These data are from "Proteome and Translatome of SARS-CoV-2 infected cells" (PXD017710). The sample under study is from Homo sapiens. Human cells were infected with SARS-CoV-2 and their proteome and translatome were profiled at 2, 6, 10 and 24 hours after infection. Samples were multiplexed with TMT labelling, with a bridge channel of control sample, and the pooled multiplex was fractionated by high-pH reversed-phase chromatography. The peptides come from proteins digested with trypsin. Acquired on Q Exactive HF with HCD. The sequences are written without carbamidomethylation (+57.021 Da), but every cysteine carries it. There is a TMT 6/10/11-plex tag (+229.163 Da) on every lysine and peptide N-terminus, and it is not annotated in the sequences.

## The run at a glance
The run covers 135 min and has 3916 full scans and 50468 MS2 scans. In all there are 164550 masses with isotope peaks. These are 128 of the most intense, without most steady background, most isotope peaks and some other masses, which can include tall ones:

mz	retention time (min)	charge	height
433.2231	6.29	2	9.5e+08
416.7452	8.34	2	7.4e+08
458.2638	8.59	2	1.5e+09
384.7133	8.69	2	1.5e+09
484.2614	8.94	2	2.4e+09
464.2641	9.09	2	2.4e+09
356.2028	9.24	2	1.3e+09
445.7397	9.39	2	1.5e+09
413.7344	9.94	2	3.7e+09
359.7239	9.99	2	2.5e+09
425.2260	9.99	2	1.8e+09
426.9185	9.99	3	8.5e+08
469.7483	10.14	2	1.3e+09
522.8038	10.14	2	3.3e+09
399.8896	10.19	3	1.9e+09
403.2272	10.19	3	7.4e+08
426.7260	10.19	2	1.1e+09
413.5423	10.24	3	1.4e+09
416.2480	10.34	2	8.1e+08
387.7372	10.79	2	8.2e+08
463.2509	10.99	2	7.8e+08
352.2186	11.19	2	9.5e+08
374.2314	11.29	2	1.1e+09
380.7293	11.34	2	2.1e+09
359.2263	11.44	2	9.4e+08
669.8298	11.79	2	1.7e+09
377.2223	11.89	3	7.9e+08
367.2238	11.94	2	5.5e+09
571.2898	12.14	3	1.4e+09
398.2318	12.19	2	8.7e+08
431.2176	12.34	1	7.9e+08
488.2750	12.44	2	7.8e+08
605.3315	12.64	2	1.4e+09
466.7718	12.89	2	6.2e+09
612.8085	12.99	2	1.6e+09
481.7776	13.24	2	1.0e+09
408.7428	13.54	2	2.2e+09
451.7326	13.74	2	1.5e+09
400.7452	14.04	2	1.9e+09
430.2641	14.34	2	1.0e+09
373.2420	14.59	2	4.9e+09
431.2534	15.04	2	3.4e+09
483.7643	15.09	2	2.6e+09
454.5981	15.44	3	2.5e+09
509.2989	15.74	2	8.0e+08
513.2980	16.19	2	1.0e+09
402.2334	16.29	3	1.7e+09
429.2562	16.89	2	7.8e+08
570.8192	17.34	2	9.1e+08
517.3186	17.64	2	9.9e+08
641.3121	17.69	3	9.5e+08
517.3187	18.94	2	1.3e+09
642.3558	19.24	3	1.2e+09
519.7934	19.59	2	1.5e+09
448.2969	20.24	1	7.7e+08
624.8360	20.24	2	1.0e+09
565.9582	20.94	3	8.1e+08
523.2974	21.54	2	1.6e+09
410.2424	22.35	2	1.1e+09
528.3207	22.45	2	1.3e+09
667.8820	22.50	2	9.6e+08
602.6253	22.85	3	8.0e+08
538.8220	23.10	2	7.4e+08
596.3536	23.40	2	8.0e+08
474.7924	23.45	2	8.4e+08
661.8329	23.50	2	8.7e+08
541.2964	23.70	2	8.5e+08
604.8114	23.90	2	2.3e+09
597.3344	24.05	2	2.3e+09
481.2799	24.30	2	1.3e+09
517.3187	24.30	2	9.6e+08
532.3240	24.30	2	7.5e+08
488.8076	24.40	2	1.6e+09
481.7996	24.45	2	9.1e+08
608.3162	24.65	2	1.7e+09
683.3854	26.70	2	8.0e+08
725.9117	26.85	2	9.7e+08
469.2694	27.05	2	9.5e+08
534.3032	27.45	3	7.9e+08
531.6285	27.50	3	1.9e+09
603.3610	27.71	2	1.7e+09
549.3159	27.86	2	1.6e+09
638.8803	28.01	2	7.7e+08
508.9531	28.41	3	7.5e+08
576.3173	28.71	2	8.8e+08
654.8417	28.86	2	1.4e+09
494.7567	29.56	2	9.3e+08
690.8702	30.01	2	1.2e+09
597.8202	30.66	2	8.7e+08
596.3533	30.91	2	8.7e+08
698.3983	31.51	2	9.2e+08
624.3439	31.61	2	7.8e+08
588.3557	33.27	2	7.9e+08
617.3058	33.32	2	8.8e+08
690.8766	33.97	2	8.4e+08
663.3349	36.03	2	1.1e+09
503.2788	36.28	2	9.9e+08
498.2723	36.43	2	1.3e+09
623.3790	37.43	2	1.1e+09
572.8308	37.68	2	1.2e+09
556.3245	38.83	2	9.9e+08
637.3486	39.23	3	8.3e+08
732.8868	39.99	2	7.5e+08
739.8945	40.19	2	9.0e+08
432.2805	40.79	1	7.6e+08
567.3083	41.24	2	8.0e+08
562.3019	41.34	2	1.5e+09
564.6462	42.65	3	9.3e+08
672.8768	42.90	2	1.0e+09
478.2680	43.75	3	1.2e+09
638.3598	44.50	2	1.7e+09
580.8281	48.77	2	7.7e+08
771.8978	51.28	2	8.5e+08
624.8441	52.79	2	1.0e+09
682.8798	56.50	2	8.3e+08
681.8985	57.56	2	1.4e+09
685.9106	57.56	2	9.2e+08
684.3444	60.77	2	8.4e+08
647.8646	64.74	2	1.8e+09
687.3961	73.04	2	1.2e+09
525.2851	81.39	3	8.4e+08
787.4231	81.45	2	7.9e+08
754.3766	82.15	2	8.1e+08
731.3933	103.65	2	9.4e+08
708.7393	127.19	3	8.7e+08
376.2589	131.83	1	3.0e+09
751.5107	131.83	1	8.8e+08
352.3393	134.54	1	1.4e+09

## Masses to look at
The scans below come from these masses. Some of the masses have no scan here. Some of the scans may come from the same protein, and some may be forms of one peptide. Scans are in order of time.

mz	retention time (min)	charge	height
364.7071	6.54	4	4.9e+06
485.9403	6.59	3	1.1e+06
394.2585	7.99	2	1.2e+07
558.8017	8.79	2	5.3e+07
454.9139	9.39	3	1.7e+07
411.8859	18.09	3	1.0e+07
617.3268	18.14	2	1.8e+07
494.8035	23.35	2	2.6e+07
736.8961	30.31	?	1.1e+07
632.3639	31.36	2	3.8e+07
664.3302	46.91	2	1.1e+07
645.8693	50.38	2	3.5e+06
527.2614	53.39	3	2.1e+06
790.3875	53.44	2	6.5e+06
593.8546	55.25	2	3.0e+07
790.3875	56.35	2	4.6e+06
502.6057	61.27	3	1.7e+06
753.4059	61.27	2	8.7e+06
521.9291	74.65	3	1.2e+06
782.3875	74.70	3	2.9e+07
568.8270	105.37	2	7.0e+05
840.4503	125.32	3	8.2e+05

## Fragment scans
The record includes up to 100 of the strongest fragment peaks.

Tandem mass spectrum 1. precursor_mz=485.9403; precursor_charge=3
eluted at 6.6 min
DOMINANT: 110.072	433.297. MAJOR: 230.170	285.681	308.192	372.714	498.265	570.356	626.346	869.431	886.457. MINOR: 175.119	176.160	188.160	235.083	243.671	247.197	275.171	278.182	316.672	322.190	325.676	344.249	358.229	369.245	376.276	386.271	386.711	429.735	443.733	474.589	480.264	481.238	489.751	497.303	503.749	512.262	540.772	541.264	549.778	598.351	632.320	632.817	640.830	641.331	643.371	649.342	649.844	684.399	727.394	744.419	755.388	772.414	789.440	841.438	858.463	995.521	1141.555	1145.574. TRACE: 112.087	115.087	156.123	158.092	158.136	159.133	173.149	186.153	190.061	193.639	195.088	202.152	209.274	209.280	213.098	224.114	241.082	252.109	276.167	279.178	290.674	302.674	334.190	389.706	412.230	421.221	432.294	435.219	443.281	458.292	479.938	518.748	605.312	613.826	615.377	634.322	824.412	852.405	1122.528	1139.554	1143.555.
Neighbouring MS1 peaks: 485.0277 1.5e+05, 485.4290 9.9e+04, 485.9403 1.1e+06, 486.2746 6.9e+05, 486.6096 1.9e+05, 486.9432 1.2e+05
Interpretation: RQEENHGK
Assignment confidence: 0.99
Protein: Ankyrin repeat and MYND domain-containing protein 2 (ANKMY2, Q8IV38)
Interpreted peaks: 376.28 y(1); 433.30 y(2); 570.36 y(3); 285.68 y(3)++; 684.40 y(4); 386.27 b(1); 193.64 b(1)++; 643.37 b(3); 322.19 b(3)++; 772.41 b(4); 386.71 b(4)++; 886.46 b(5); 443.73 b(5)++; 512.26 b(6)++; 540.77 b(7)++; 334.19 y(4)-NH3++; 497.30 b(2)-NH3; 626.35 b(3)-NH3; 755.39 b(4)-NH3; 869.43 b(5)-NH3; 435.22 b(5)-NH3++; 503.75 b(6)-NH3++; 615.38 a(3); 744.42 a(4); 858.46 a(5); 479.94 precursor-H2O+++; 480.26 precursor-NH3+++; 195.09 internal HG; 224.11 internal NH-CO; 252.11 internal NH; 110.07 immonium H; 112.09 immonium R-NH3; 230.17 cleaved tag

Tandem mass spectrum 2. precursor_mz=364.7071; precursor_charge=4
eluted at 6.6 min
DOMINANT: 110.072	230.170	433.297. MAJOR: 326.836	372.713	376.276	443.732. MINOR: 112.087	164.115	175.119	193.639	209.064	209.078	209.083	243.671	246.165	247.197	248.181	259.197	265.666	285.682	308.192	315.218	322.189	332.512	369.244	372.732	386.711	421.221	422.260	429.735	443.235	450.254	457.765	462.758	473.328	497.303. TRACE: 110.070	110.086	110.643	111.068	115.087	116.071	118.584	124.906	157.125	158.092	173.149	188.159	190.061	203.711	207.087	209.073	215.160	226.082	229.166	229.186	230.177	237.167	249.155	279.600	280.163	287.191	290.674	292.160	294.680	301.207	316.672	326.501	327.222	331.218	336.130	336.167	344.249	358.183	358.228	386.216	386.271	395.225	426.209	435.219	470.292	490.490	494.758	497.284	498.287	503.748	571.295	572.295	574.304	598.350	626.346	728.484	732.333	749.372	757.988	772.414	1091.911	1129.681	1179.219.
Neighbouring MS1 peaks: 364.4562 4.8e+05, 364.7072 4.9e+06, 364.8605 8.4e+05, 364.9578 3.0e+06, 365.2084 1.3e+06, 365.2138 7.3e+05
The same neutral mass as scan 1, in a different charge state and at about the same time. The peaks in common include scan 1's b(1)++, b(3)++, b(4), b(4)++, b(5)++, y(1), y(2) and y(3)++.
Interpretation: RQEENHGK
Assignment confidence: 0.99
Protein: Ankyrin repeat and MYND domain-containing protein 2 (ANKMY2, Q8IV38)
Interpreted peaks: 376.28 y(1); 433.30 y(2); 285.68 y(3)++; 386.27 b(1); 193.64 b(1)++; 322.19 b(3)++; 772.41 b(4); 386.71 b(4)++; 443.73 b(5)++; 497.30 b(2)-NH3; 249.16 b(2)-NH3++; 626.35 b(3)-NH3; 435.22 b(5)-NH3++; 503.75 b(6)-NH3++; 110.07 immonium H; 112.09 immonium R-NH3; 230.17 cleaved tag

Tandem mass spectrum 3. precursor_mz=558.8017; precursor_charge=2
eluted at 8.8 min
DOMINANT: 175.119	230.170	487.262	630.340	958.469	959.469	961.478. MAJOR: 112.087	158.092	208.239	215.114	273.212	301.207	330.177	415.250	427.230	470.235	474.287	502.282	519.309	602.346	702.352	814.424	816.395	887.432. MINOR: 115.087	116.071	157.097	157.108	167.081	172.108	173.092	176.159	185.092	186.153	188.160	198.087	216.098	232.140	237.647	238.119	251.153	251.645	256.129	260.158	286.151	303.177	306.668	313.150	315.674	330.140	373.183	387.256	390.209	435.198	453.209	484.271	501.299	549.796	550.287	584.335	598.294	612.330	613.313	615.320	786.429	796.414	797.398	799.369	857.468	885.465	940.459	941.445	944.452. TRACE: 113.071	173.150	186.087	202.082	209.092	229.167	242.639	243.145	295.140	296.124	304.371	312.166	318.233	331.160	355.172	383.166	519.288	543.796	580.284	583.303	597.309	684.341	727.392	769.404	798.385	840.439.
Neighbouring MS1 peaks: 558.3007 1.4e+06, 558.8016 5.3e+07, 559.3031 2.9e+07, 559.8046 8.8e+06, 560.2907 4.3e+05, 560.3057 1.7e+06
Interpretation: ANSQPSAGR
Assignment confidence: 0.99
Protein: Replication protein A 32 kDa subunit (RPA2, P15927)
Interpreted peaks: 175.12 y(1); 232.14 y(2); 303.18 y(3); 390.21 y(4); 487.26 y(5); 615.32 y(6); 702.35 y(7); 816.40 y(8); 301.21 b(1); 415.25 b(2); 502.28 b(3); 630.34 b(4); 727.39 b(5); 814.42 b(6); 885.47 b(7); 157.11 y(1)-H2O; 158.09 y(1)-NH3; 215.11 y(2)-NH3; 286.15 y(3)-NH3; 373.18 y(4)-NH3; 470.24 y(5)-NH3; 597.31 y(6)-H2O; 598.29 y(6)-NH3; 684.34 y(7)-H2O; 798.39 y(8)-H2O; 799.37 y(8)-NH3; 484.27 b(3)-H2O; 612.33 b(4)-H2O; 613.31 b(4)-NH3; 796.41 b(6)-H2O; 797.40 b(6)-NH3; 273.21 a(1); 387.26 a(2); 474.29 a(3); 602.35 a(4); 786.43 a(6); 857.47 a(7); 549.80 precursor-H2O++; 550.29 precursor-NH3++; 157.10 internal PS-CO; 167.08 internal PS-H2O; 185.09 internal PS; 198.09 internal SQ-H2O; 202.08 internal NS; 216.10 internal SQ; 238.12 internal PSA-H2O; 256.13 internal PSA; 295.14 internal SQP-H2O; 313.15 internal SQP; 330.14 internal NSQ; 112.09 immonium R-NH3; 230.17 cleaved tag

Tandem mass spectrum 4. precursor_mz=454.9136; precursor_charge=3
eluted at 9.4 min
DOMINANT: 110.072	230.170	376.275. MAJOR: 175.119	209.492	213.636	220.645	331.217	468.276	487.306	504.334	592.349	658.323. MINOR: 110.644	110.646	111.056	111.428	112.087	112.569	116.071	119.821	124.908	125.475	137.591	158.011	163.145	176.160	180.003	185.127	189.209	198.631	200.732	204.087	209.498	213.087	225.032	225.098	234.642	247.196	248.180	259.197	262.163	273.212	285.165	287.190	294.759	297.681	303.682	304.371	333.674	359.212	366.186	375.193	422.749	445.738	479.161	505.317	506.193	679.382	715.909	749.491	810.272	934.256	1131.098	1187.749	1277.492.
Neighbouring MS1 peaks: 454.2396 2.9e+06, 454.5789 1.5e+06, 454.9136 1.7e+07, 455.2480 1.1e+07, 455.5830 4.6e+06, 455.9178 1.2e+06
Interpretation: THTDSSEK
Assignment confidence: 0.99
Protein: Golgi resident protein GCP60 (ACBD3, Q9H3P7)
Interpreted peaks: 376.28 y(1); 505.32 y(2); 592.35 y(3); 679.38 y(4); 331.22 b(1); 468.28 b(2); 234.64 b(2)++; 285.17 b(3)++; 487.31 y(2)-H2O; 333.67 b(4)-H2O++; 110.07 immonium H; 230.17 cleaved tag

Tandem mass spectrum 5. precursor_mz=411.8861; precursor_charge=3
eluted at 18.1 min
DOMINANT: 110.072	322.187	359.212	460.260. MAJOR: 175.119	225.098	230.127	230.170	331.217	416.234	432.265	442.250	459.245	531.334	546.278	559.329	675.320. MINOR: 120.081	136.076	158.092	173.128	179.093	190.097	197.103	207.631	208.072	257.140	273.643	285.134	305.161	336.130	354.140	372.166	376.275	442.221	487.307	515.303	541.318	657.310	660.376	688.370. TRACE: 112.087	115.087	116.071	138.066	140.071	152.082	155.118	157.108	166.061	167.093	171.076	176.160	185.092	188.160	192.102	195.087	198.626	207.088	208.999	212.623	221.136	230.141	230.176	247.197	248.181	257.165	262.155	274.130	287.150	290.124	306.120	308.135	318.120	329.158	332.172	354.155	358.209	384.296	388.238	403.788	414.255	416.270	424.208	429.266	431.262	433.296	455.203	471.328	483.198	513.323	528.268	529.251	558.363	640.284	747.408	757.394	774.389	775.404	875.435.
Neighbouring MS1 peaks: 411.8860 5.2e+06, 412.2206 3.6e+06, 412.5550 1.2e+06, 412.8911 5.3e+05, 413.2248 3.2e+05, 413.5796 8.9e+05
Interpretation: ETVESHFR
Assignment confidence: 0.99
Protein: Mechanosensitive cation channel TMEM63A (TMEM63A, O94886)
Interpreted peaks: 175.12 y(1); 322.19 y(2); 459.25 y(3); 230.13 y(3)++; 546.28 y(4); 273.64 y(4)++; 675.32 y(5); 774.39 y(6); 875.44 y(7); 359.21 b(1); 460.26 b(2); 559.33 b(3); 688.37 b(4); 775.40 b(5); 157.11 y(1)-H2O; 158.09 y(1)-NH3; 305.16 y(2)-NH3; 442.22 y(3)-NH3; 528.27 y(4)-H2O; 529.25 y(4)-NH3; 657.31 y(5)-H2O; 329.16 y(5)-H2O++; 442.25 b(2)-H2O; 541.32 b(3)-H2O; 757.39 b(5)-H2O; 331.22 a(1); 432.27 a(2); 531.33 a(3); 660.38 a(4); 747.41 a(5); 197.10 internal SH-CO; 207.09 internal SH-H2O; 225.10 internal SH; 257.14 internal HF-CO; 285.13 internal HF; 336.13 internal ESH-H2O; 354.14 internal ESH; 354.16 internal SHF-H2O; 372.17 internal SHF; 110.07 immonium H; 112.09 immonium R-NH3; 120.08 immonium F; 230.17 cleaved tag

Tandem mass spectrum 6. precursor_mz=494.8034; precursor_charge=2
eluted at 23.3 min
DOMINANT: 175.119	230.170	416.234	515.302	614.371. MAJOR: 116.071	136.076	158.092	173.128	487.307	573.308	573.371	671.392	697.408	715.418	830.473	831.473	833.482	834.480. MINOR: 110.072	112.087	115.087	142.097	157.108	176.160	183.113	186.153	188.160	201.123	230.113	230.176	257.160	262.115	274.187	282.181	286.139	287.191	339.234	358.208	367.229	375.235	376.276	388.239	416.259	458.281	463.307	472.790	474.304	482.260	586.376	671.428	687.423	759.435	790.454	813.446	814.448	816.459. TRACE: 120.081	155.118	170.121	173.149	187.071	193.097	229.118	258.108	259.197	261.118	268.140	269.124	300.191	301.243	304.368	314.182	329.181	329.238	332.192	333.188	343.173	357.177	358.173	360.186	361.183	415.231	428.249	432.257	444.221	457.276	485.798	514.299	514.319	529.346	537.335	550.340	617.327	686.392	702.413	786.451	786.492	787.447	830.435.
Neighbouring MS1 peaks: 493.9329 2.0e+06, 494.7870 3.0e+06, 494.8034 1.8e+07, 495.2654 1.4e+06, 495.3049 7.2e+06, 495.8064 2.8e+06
Interpretation: GEVVTVR
Assignment confidence: 0.99
Protein: Golgi resident protein GCP60 (ACBD3, Q9H3P7)
Interpreted peaks: 175.12 y(1); 274.19 y(2); 375.24 y(3); 474.30 y(4); 573.37 y(5); 702.41 y(6); 287.19 b(1); 416.23 b(2); 515.30 b(3); 614.37 b(4); 715.42 b(5); 157.11 y(1)-H2O; 158.09 y(1)-NH3; 257.16 y(2)-NH3; 358.21 y(3)-NH3; 457.28 y(4)-NH3; 697.41 b(5)-H2O; 259.20 a(1); 388.24 a(2); 487.31 a(3); 586.38 a(4); 687.42 a(5); 485.80 precursor-H2O++; 173.13 internal VT-CO; 183.11 internal VT-H2O; 201.12 internal VT; 229.12 internal EV; 282.18 internal VVT-H2O; 300.19 internal VVT; 112.09 immonium R-NH3; 230.17 cleaved tag

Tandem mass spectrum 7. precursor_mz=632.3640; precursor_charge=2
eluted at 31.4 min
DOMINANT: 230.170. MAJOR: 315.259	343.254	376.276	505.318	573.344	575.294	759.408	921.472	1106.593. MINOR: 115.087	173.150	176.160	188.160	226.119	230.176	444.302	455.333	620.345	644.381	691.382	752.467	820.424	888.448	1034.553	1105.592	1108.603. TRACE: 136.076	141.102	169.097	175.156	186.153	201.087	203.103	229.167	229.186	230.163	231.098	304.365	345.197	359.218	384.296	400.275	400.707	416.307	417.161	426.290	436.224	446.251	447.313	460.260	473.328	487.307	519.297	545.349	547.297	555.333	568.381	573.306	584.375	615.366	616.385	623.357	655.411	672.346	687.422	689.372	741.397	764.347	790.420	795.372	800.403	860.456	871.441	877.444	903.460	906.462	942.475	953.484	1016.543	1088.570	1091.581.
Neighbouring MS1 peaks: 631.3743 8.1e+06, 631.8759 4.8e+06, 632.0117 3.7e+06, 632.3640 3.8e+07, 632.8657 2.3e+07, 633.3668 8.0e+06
Interpretation: ITEADEK
Assignment confidence: 0.99
Protein: Large ribosomal subunit protein mL46 (MRPL46, Q9H2W6)
Interpreted peaks: 376.28 y(1); 505.32 y(2); 620.35 y(3); 691.38 y(4); 820.42 y(5); 921.47 y(6); 343.25 b(1); 444.30 b(2); 573.34 b(3); 644.38 b(4); 759.41 b(5); 888.45 b(6); 487.31 y(2)-H2O; 903.46 y(6)-H2O; 426.29 b(2)-H2O; 555.33 b(3)-H2O; 741.40 b(5)-H2O; 315.26 a(1); 416.31 a(2); 545.35 a(3); 616.39 a(4); 860.46 a(6); 623.36 precursor-H2O++; 201.09 internal EA; 203.10 internal TE-CO; 231.10 internal TE; 417.16 internal TEAD; 230.17 cleaved tag

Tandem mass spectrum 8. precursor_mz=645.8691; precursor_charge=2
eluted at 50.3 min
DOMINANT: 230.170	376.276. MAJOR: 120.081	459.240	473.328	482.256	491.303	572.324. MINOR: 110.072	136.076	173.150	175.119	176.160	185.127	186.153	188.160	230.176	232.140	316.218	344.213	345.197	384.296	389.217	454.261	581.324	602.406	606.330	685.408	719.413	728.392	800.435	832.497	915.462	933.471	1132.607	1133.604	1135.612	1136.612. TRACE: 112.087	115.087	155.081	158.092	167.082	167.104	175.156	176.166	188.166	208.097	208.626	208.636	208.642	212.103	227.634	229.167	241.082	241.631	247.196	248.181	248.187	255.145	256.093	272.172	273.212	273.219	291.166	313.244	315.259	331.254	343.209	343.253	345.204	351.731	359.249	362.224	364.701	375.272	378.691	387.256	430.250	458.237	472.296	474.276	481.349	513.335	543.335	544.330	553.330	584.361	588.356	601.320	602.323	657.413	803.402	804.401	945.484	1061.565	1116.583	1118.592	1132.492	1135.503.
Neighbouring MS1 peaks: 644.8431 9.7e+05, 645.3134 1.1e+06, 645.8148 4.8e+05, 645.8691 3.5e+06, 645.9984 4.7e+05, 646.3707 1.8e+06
Interpretation: NDLIDDK
Assignment confidence: 0.99
Protein: Vacuolar protein sorting-associated protein 8 homolog (VPS8, Q8N3P4)
Interpreted peaks: 376.28 y(1); 491.30 y(2); 606.33 y(3); 719.41 y(4); 832.50 y(5); 344.21 b(1); 459.24 b(2); 572.32 b(3); 685.41 b(4); 800.44 b(5); 915.46 b(6); 359.25 y(1)-NH3; 474.28 y(2)-NH3; 316.22 a(1); 544.33 a(3); 657.41 a(4); 230.17 cleaved tag

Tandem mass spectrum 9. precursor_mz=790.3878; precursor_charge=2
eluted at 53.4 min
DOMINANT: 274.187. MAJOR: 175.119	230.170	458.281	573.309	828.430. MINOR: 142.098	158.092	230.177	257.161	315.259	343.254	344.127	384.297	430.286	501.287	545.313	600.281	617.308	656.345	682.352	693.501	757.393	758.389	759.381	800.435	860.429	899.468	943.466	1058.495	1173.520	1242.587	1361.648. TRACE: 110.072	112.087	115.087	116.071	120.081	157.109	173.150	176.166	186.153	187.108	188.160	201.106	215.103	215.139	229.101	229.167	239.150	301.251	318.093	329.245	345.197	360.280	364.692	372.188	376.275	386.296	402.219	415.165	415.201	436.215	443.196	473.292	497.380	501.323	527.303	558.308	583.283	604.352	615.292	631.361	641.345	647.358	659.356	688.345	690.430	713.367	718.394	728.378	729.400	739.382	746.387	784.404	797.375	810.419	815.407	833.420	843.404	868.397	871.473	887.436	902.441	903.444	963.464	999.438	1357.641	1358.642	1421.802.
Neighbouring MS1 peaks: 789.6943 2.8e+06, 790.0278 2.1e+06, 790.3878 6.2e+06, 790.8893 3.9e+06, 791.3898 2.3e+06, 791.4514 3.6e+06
Interpretation: IDDM(ox)TAAPMDVR
Assignment confidence: 0.99
Protein: Replication protein A 32 kDa subunit (RPA2, P15927)
Interpreted peaks: 175.12 y(1); 274.19 y(2); 617.31 y(5); 688.35 y(6); 759.38 y(7); 860.43 y(8); 343.25 b(1); 458.28 b(2); 573.31 b(3); 963.46 b(7); 157.11 y(1)-H2O; 158.09 y(1)-NH3; 257.16 y(2)-NH3; 372.19 y(3)-NH3; 600.28 y(5)-NH3; 843.40 y(8)-NH3; 943.47 y(9)-CH4SO; 1058.50 y(10)-CH4SO; 1173.52 y(11)-CH4SO; 656.35 b(4)-CH4SO; 757.39 b(5)-CH4SO; 828.43 b(6)-CH4SO; 899.47 b(7)-CH4SO; 1242.59 b(10)-CH4SO; 315.26 a(1); 430.29 a(2); 545.31 a(3); 758.39 precursor-CH4SO++; 187.11 internal DV-CO; 201.11 internal PM-CO; 215.10 internal DV; 229.10 internal PM; 344.13 internal PMD; 415.17 internal APMD; 443.20 internal PMDV; 112.09 immonium R-NH3; 230.17 cleaved tag

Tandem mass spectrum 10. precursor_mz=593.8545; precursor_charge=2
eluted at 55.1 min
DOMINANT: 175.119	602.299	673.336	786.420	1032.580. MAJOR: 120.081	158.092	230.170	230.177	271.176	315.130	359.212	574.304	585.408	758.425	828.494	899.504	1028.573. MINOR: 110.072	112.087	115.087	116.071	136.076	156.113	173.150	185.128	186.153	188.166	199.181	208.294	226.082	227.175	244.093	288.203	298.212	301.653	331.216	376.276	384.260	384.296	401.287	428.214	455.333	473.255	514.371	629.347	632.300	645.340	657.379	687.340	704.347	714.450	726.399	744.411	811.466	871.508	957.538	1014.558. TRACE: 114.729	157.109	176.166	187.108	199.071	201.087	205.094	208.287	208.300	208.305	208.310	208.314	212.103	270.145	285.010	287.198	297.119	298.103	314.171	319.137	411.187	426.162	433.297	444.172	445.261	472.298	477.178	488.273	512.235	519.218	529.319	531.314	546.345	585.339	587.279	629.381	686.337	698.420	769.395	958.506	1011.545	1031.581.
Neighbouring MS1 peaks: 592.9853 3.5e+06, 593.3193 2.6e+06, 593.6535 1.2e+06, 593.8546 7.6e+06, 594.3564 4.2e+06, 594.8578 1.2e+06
Interpretation: ENEALLLR
Assignment confidence: 0.99
Protein: Fermitin family homolog 2 (FERMT2, Q96AC1)
Interpreted peaks: 175.12 y(1); 288.20 y(2); 401.29 y(3); 514.37 y(4); 585.41 y(5); 714.45 y(6); 828.49 y(7); 359.21 b(1); 473.26 b(2); 602.30 b(3); 673.34 b(4); 786.42 b(5); 899.50 b(6); 157.11 y(1)-H2O; 158.09 y(1)-NH3; 271.18 y(2)-NH3; 384.26 y(3)-NH3; 811.47 y(7)-NH3; 769.40 b(5)-NH3; 331.22 a(1); 445.26 a(2); 574.30 a(3); 645.34 a(4); 758.43 a(5); 871.51 a(6); 585.34 precursor-NH3++; 185.13 internal AL; 199.18 internal LL-CO; 201.09 internal EA; 226.08 internal NE-H2O; 227.18 internal LL; 244.09 internal NE; 297.12 internal NEA-H2O; 298.21 internal ALL; 314.17 internal EAL; 315.13 internal NEA; 428.21 internal NEAL; 112.09 immonium R-NH3; 230.17 cleaved tag

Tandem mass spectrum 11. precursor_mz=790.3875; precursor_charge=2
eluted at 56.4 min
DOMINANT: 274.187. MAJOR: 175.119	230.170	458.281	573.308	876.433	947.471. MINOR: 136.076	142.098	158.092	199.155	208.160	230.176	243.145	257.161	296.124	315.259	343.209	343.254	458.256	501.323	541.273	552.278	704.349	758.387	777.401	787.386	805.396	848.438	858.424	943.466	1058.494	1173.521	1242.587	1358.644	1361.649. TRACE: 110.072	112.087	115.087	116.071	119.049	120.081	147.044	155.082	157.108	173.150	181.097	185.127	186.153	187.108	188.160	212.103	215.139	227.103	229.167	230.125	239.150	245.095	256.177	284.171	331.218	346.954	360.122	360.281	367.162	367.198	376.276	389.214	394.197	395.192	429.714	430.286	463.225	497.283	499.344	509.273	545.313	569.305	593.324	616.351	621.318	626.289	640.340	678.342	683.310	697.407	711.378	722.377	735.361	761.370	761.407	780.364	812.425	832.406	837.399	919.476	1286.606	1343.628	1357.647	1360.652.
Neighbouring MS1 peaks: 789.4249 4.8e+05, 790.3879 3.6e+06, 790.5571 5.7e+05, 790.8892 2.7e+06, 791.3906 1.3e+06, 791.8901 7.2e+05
Same precursor as scan 9, but 3 min later. A modification may sit on another residue here, which would move the fragments between the two sites. Recurring here: scan 9's b(1), b(2), b(3), y(1) and y(2).
Interpretation: IDDMTAAPM(ox)DVR
Assignment confidence: 0.99
Protein: Replication protein A 32 kDa subunit (RPA2, P15927)
Interpreted peaks: 175.12 y(1); 274.19 y(2); 389.21 y(3); 343.25 b(1); 458.28 b(2); 573.31 b(3); 704.35 b(4); 805.40 b(5); 876.43 b(6); 947.47 b(7); 157.11 y(1)-H2O; 158.09 y(1)-NH3; 256.18 y(2)-H2O; 257.16 y(2)-NH3; 569.31 y(5)-CH4SO; 640.34 y(6)-CH4SO; 711.38 y(7)-CH4SO; 812.43 y(8)-CH4SO; 429.71 y(8)-H2O++; 943.47 y(9)-CH4SO; 1058.49 y(10)-CH4SO; 1173.52 y(11)-CH4SO; 787.39 b(5)-H2O; 858.42 b(6)-H2O; 1242.59 b(10)-CH4SO; 315.26 a(1); 430.29 a(2); 545.31 a(3); 777.40 a(5); 848.44 a(6); 919.48 a(7); 758.39 precursor-CH4SO++; 245.10 internal PM(ox); 360.12 internal PM(ox)D; 112.09 immonium R-NH3; 230.17 cleaved tag

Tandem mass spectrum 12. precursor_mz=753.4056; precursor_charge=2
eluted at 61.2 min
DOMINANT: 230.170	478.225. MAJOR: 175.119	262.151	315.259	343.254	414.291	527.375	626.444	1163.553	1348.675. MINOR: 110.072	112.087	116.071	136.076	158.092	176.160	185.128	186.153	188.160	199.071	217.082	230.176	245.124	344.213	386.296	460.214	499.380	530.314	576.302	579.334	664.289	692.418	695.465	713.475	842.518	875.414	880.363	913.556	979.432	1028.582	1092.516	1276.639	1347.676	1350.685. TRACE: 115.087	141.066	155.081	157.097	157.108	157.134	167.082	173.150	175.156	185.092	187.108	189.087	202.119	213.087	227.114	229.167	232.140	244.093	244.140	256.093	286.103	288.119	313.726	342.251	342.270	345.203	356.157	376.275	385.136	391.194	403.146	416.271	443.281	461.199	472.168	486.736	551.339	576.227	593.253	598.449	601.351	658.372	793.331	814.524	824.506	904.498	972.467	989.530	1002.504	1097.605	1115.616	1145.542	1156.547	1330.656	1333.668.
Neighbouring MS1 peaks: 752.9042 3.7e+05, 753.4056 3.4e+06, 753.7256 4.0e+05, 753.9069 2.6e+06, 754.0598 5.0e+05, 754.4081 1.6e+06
Interpretation: IALVSEADSESR
Assignment confidence: 0.99
Protein: Mechanosensitive cation channel TMEM63A (TMEM63A, O94886)
Interpreted peaks: 175.12 y(1); 262.15 y(2); 391.19 y(3); 478.23 y(4); 593.25 y(5); 664.29 y(6); 793.33 y(7); 880.36 y(8); 979.43 y(9); 1092.52 y(10); 1163.55 y(11); 343.25 b(1); 414.29 b(2); 527.38 b(3); 626.44 b(4); 713.48 b(5); 842.52 b(6); 913.56 b(7); 1028.58 b(8); 1115.62 b(9); 157.11 y(1)-H2O; 158.09 y(1)-NH3; 244.14 y(2)-H2O; 245.12 y(2)-NH3; 460.21 y(4)-H2O; 461.20 y(4)-NH3; 576.23 y(5)-NH3; 1145.54 y(11)-H2O; 695.47 b(5)-H2O; 824.51 b(6)-H2O; 1097.61 b(9)-H2O; 315.26 a(1); 386.30 a(2); 499.38 a(3); 598.45 a(4); 814.52 a(6); 157.13 internal AL-CO; 185.13 internal AL; 187.11 internal VS; 189.09 internal SE-CO; 199.07 internal SE-H2O; 217.08 internal SE; 288.12 internal SEA; 403.15 internal SEAD; 112.09 immonium R-NH3; 230.17 cleaved tag

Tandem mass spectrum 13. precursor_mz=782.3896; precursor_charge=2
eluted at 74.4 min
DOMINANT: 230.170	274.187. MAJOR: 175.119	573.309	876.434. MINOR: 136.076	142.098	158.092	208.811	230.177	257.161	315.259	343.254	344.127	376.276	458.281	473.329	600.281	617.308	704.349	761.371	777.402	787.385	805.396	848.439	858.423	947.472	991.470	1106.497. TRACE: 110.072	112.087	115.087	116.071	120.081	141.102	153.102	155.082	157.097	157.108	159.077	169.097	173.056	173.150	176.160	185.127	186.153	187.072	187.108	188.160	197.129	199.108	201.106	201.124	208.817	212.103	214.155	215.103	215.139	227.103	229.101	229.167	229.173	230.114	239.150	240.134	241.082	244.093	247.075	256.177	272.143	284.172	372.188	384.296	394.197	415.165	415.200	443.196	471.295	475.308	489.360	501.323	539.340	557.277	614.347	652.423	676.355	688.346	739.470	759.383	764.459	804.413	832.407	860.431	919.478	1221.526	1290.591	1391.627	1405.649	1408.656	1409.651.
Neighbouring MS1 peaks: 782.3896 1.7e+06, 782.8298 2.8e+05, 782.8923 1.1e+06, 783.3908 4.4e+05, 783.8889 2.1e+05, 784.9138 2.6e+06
Against scan 11, this peptide measures about 16.00 Da lighter. The peaks in common include that scan's b(2), b(3), b(4), b(5), b(6), b(7), y(1) and y(2).
Interpretation: IDDMTAAPMDVR
Assignment confidence: 0.99
Protein: Replication protein A 32 kDa subunit (RPA2, P15927)
Interpreted peaks: 175.12 y(1); 274.19 y(2); 617.31 y(5); 688.35 y(6); 759.38 y(7); 860.43 y(8); 991.47 y(9); 1106.50 y(10); 1221.53 y(11); 343.25 b(1); 458.28 b(2); 573.31 b(3); 704.35 b(4); 805.40 b(5); 876.43 b(6); 947.47 b(7); 1290.59 b(10); 157.11 y(1)-H2O; 158.09 y(1)-NH3; 256.18 y(2)-H2O; 257.16 y(2)-NH3; 372.19 y(3)-NH3; 600.28 y(5)-NH3; 787.39 b(5)-H2O; 858.42 b(6)-H2O; 315.26 a(1); 676.36 a(4); 777.40 a(5); 848.44 a(6); 919.48 a(7); 141.10 internal AP-CO; 169.10 internal AP; 187.11 internal DV-CO; 201.11 internal PM-CO; 215.10 internal DV; 229.10 internal PM; 240.13 internal AAP; 247.08 internal DM; 344.13 internal PMD; 415.17 internal APMD; 443.20 internal PMDV; 112.09 immonium R-NH3; 230.17 cleaved tag

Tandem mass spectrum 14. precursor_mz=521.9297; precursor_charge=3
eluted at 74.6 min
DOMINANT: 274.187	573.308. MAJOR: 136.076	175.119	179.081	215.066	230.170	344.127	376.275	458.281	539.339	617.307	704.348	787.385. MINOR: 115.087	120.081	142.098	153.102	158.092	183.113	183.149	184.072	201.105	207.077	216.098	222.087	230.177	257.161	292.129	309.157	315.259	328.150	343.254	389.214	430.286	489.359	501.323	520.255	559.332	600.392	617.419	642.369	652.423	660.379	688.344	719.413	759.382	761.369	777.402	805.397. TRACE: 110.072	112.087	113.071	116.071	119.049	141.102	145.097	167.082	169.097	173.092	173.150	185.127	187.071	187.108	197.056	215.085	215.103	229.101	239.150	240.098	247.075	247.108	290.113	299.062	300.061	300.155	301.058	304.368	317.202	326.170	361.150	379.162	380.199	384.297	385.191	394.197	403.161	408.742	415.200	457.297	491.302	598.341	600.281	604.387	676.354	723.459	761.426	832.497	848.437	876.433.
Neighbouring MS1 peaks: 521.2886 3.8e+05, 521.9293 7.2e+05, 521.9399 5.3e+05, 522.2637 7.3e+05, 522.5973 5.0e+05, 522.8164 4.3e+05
Same neutral mass as scan 13, in a different charge state and at about the same time. Recurring here: that scan's b(4), b(5), b(6), y(1), y(2), y(5), y(6) and y(7).
Interpretation: IDDMTAAPMDVR
Assignment confidence: 0.99
Protein: Replication protein A 32 kDa subunit (RPA2, P15927)
Interpreted peaks: 175.12 y(1); 274.19 y(2); 389.21 y(3); 520.26 y(4); 617.31 y(5); 309.16 y(5)++; 688.34 y(6); 759.38 y(7); 343.25 b(1); 458.28 b(2); 573.31 b(3); 704.35 b(4); 805.40 b(5); 876.43 b(6); 158.09 y(1)-NH3; 257.16 y(2)-NH3; 600.28 y(5)-NH3; 300.16 y(5)-H2O++; 787.39 b(5)-H2O; 315.26 a(1); 430.29 a(2); 676.35 a(4); 777.40 a(5); 848.44 a(6); 141.10 internal AP-CO; 145.10 internal TA-CO; 169.10 internal AP; 173.09 internal TA; 187.11 internal DV-CO; 201.11 internal PM-CO; 215.10 internal DV; 229.10 internal PM; 247.08 internal DM; 344.13 internal PMD; 112.09 immonium R-NH3; 230.17 cleaved tag

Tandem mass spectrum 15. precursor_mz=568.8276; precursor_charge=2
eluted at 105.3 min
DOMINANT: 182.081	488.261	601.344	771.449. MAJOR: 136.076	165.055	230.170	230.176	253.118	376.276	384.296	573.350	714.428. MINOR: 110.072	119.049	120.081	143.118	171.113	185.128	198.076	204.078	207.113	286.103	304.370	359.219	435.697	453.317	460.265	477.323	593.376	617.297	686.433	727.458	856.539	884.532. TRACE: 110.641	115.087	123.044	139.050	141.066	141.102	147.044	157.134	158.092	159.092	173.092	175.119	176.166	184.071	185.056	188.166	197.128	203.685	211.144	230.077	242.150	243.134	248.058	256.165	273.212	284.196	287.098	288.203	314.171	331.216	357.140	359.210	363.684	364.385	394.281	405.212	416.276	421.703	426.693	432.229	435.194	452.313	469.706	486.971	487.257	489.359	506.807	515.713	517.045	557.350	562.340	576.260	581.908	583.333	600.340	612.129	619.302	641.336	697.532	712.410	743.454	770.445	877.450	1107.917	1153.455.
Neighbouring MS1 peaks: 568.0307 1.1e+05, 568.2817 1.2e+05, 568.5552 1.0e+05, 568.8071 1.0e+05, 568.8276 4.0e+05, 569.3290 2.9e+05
Interpretation: EELIGIAY
Assignment confidence: 0.90
Protein: Fermitin family homolog 2 (FERMT2, Q96AC1)
Interpreted peaks: 182.08 y(1); 253.12 y(2); 359.21 b(1); 488.26 b(2); 601.34 b(3); 714.43 b(4); 771.45 b(5); 884.53 b(6); 405.21 y(4)-H2O; 583.33 b(3)-H2O; 331.22 a(1); 460.27 a(2); 573.35 a(3); 686.43 a(4); 743.45 a(5); 856.54 a(6); 143.12 internal IG-CO; 157.13 internal IA-CO; 171.11 internal IG; 185.13 internal IA; 242.15 internal GIA; 243.13 internal EL; 284.20 internal LIG; 136.08 immonium Y; 230.17 cleaved tag

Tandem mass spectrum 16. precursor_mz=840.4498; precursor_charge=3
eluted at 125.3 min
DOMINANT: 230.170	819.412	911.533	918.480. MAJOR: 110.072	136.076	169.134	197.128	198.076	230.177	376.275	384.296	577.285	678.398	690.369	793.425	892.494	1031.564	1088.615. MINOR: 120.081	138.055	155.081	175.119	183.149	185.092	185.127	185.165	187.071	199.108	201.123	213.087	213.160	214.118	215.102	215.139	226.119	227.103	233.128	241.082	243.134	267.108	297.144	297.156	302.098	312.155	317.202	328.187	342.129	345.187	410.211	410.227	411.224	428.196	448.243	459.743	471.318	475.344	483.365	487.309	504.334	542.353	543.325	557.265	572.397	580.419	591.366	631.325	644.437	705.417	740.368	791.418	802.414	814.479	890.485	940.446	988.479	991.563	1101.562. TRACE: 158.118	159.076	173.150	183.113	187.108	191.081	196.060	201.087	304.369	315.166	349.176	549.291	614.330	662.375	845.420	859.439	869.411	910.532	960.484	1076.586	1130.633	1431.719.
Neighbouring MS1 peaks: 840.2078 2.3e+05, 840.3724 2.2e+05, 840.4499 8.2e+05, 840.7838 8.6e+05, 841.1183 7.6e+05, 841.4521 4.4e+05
Interpretation: SMEIEVLVDADPVVDSSQK
Assignment confidence: 0.99
Protein: Isoform 7 of Cytosolic acyl coenzyme A thioester hydrolase (ACOT7, O00154-7) (or a close relative)
Interpreted peaks: 376.28 y(1); 504.33 y(2); 591.37 y(3); 678.40 y(4); 793.43 y(5); 892.49 y(6); 991.56 y(7); 1088.62 y(8); 317.20 b(1); 448.24 b(2); 577.29 b(3); 690.37 b(4); 819.41 b(5); 918.48 b(6); 1031.56 b(7); 1130.63 b(8); 1431.72 b(11); 487.31 y(2)-NH3; 549.29 a(3); 662.38 a(4); 791.42 a(5); 890.49 a(6); 302.10 internal DAD; 312.16 internal DPV; 328.19 internal LVD; 411.22 internal DPVV; 230.17 cleaved tag

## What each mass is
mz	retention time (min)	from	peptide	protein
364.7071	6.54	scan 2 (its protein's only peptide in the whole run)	RQEENHGK	ANKMY2 (rests on one peptide)
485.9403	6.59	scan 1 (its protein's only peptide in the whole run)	RQEENHGK	ANKMY2 (rests on one peptide)
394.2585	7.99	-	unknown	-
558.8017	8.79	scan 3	ANSQPSAGR	RPA2
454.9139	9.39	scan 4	THTDSSEK	ACBD3
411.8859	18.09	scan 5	ETVESHFR	TMEM63A
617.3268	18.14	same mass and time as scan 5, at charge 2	ETVESHFR	TMEM63A
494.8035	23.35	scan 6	GEVVTVR	ACBD3
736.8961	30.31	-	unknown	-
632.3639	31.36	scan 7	ITEADEK	MRPL46
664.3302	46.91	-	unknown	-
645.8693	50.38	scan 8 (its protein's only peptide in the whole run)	NDLIDDK	VPS8 (rests on one peptide)
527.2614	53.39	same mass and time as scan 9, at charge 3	IDDM(ox)TAAPMDVR	RPA2
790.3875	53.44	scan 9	IDDM(ox)TAAPMDVR	RPA2
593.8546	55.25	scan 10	ENEALLLR	FERMT2
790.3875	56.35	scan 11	IDDMTAAPM(ox)DVR	RPA2
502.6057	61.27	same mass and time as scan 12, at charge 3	IALVSEADSESR	TMEM63A
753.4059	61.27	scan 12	IALVSEADSESR	TMEM63A
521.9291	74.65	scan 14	IDDMTAAPMDVR	RPA2
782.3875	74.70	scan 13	IDDMTAAPMDVR	RPA2
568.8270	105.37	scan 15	EELIGIAY	FERMT2
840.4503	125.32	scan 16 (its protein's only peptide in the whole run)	SMEIEVLVDADPVVDSSQK	ACOT7 (or a close relative) (rests on one peptide)

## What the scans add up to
- Scans 3, 9, 11, 13 and 14: 2 peptides of Replication protein A 32 kDa subunit (RPA2, P15927). These scans cover residues 94-105 and 172-180 of its 270 residues.
- Scans 4 and 6: 2 peptides of Golgi resident protein GCP60 (ACBD3, Q9H3P7). These scans cover residues 340-347 and 400-406 of its 528 residues.
- Scans 5 and 12: 2 peptides of Mechanosensitive cation channel TMEM63A (TMEM63A, O94886). These scans cover residues 81-92 and 242-249 of its 807 residues.
- Scans 10 and 15: 2 peptides of Fermitin family homolog 2 (FERMT2, Q96AC1). These scans cover residues 266-273 and 583-590 of its 680 residues.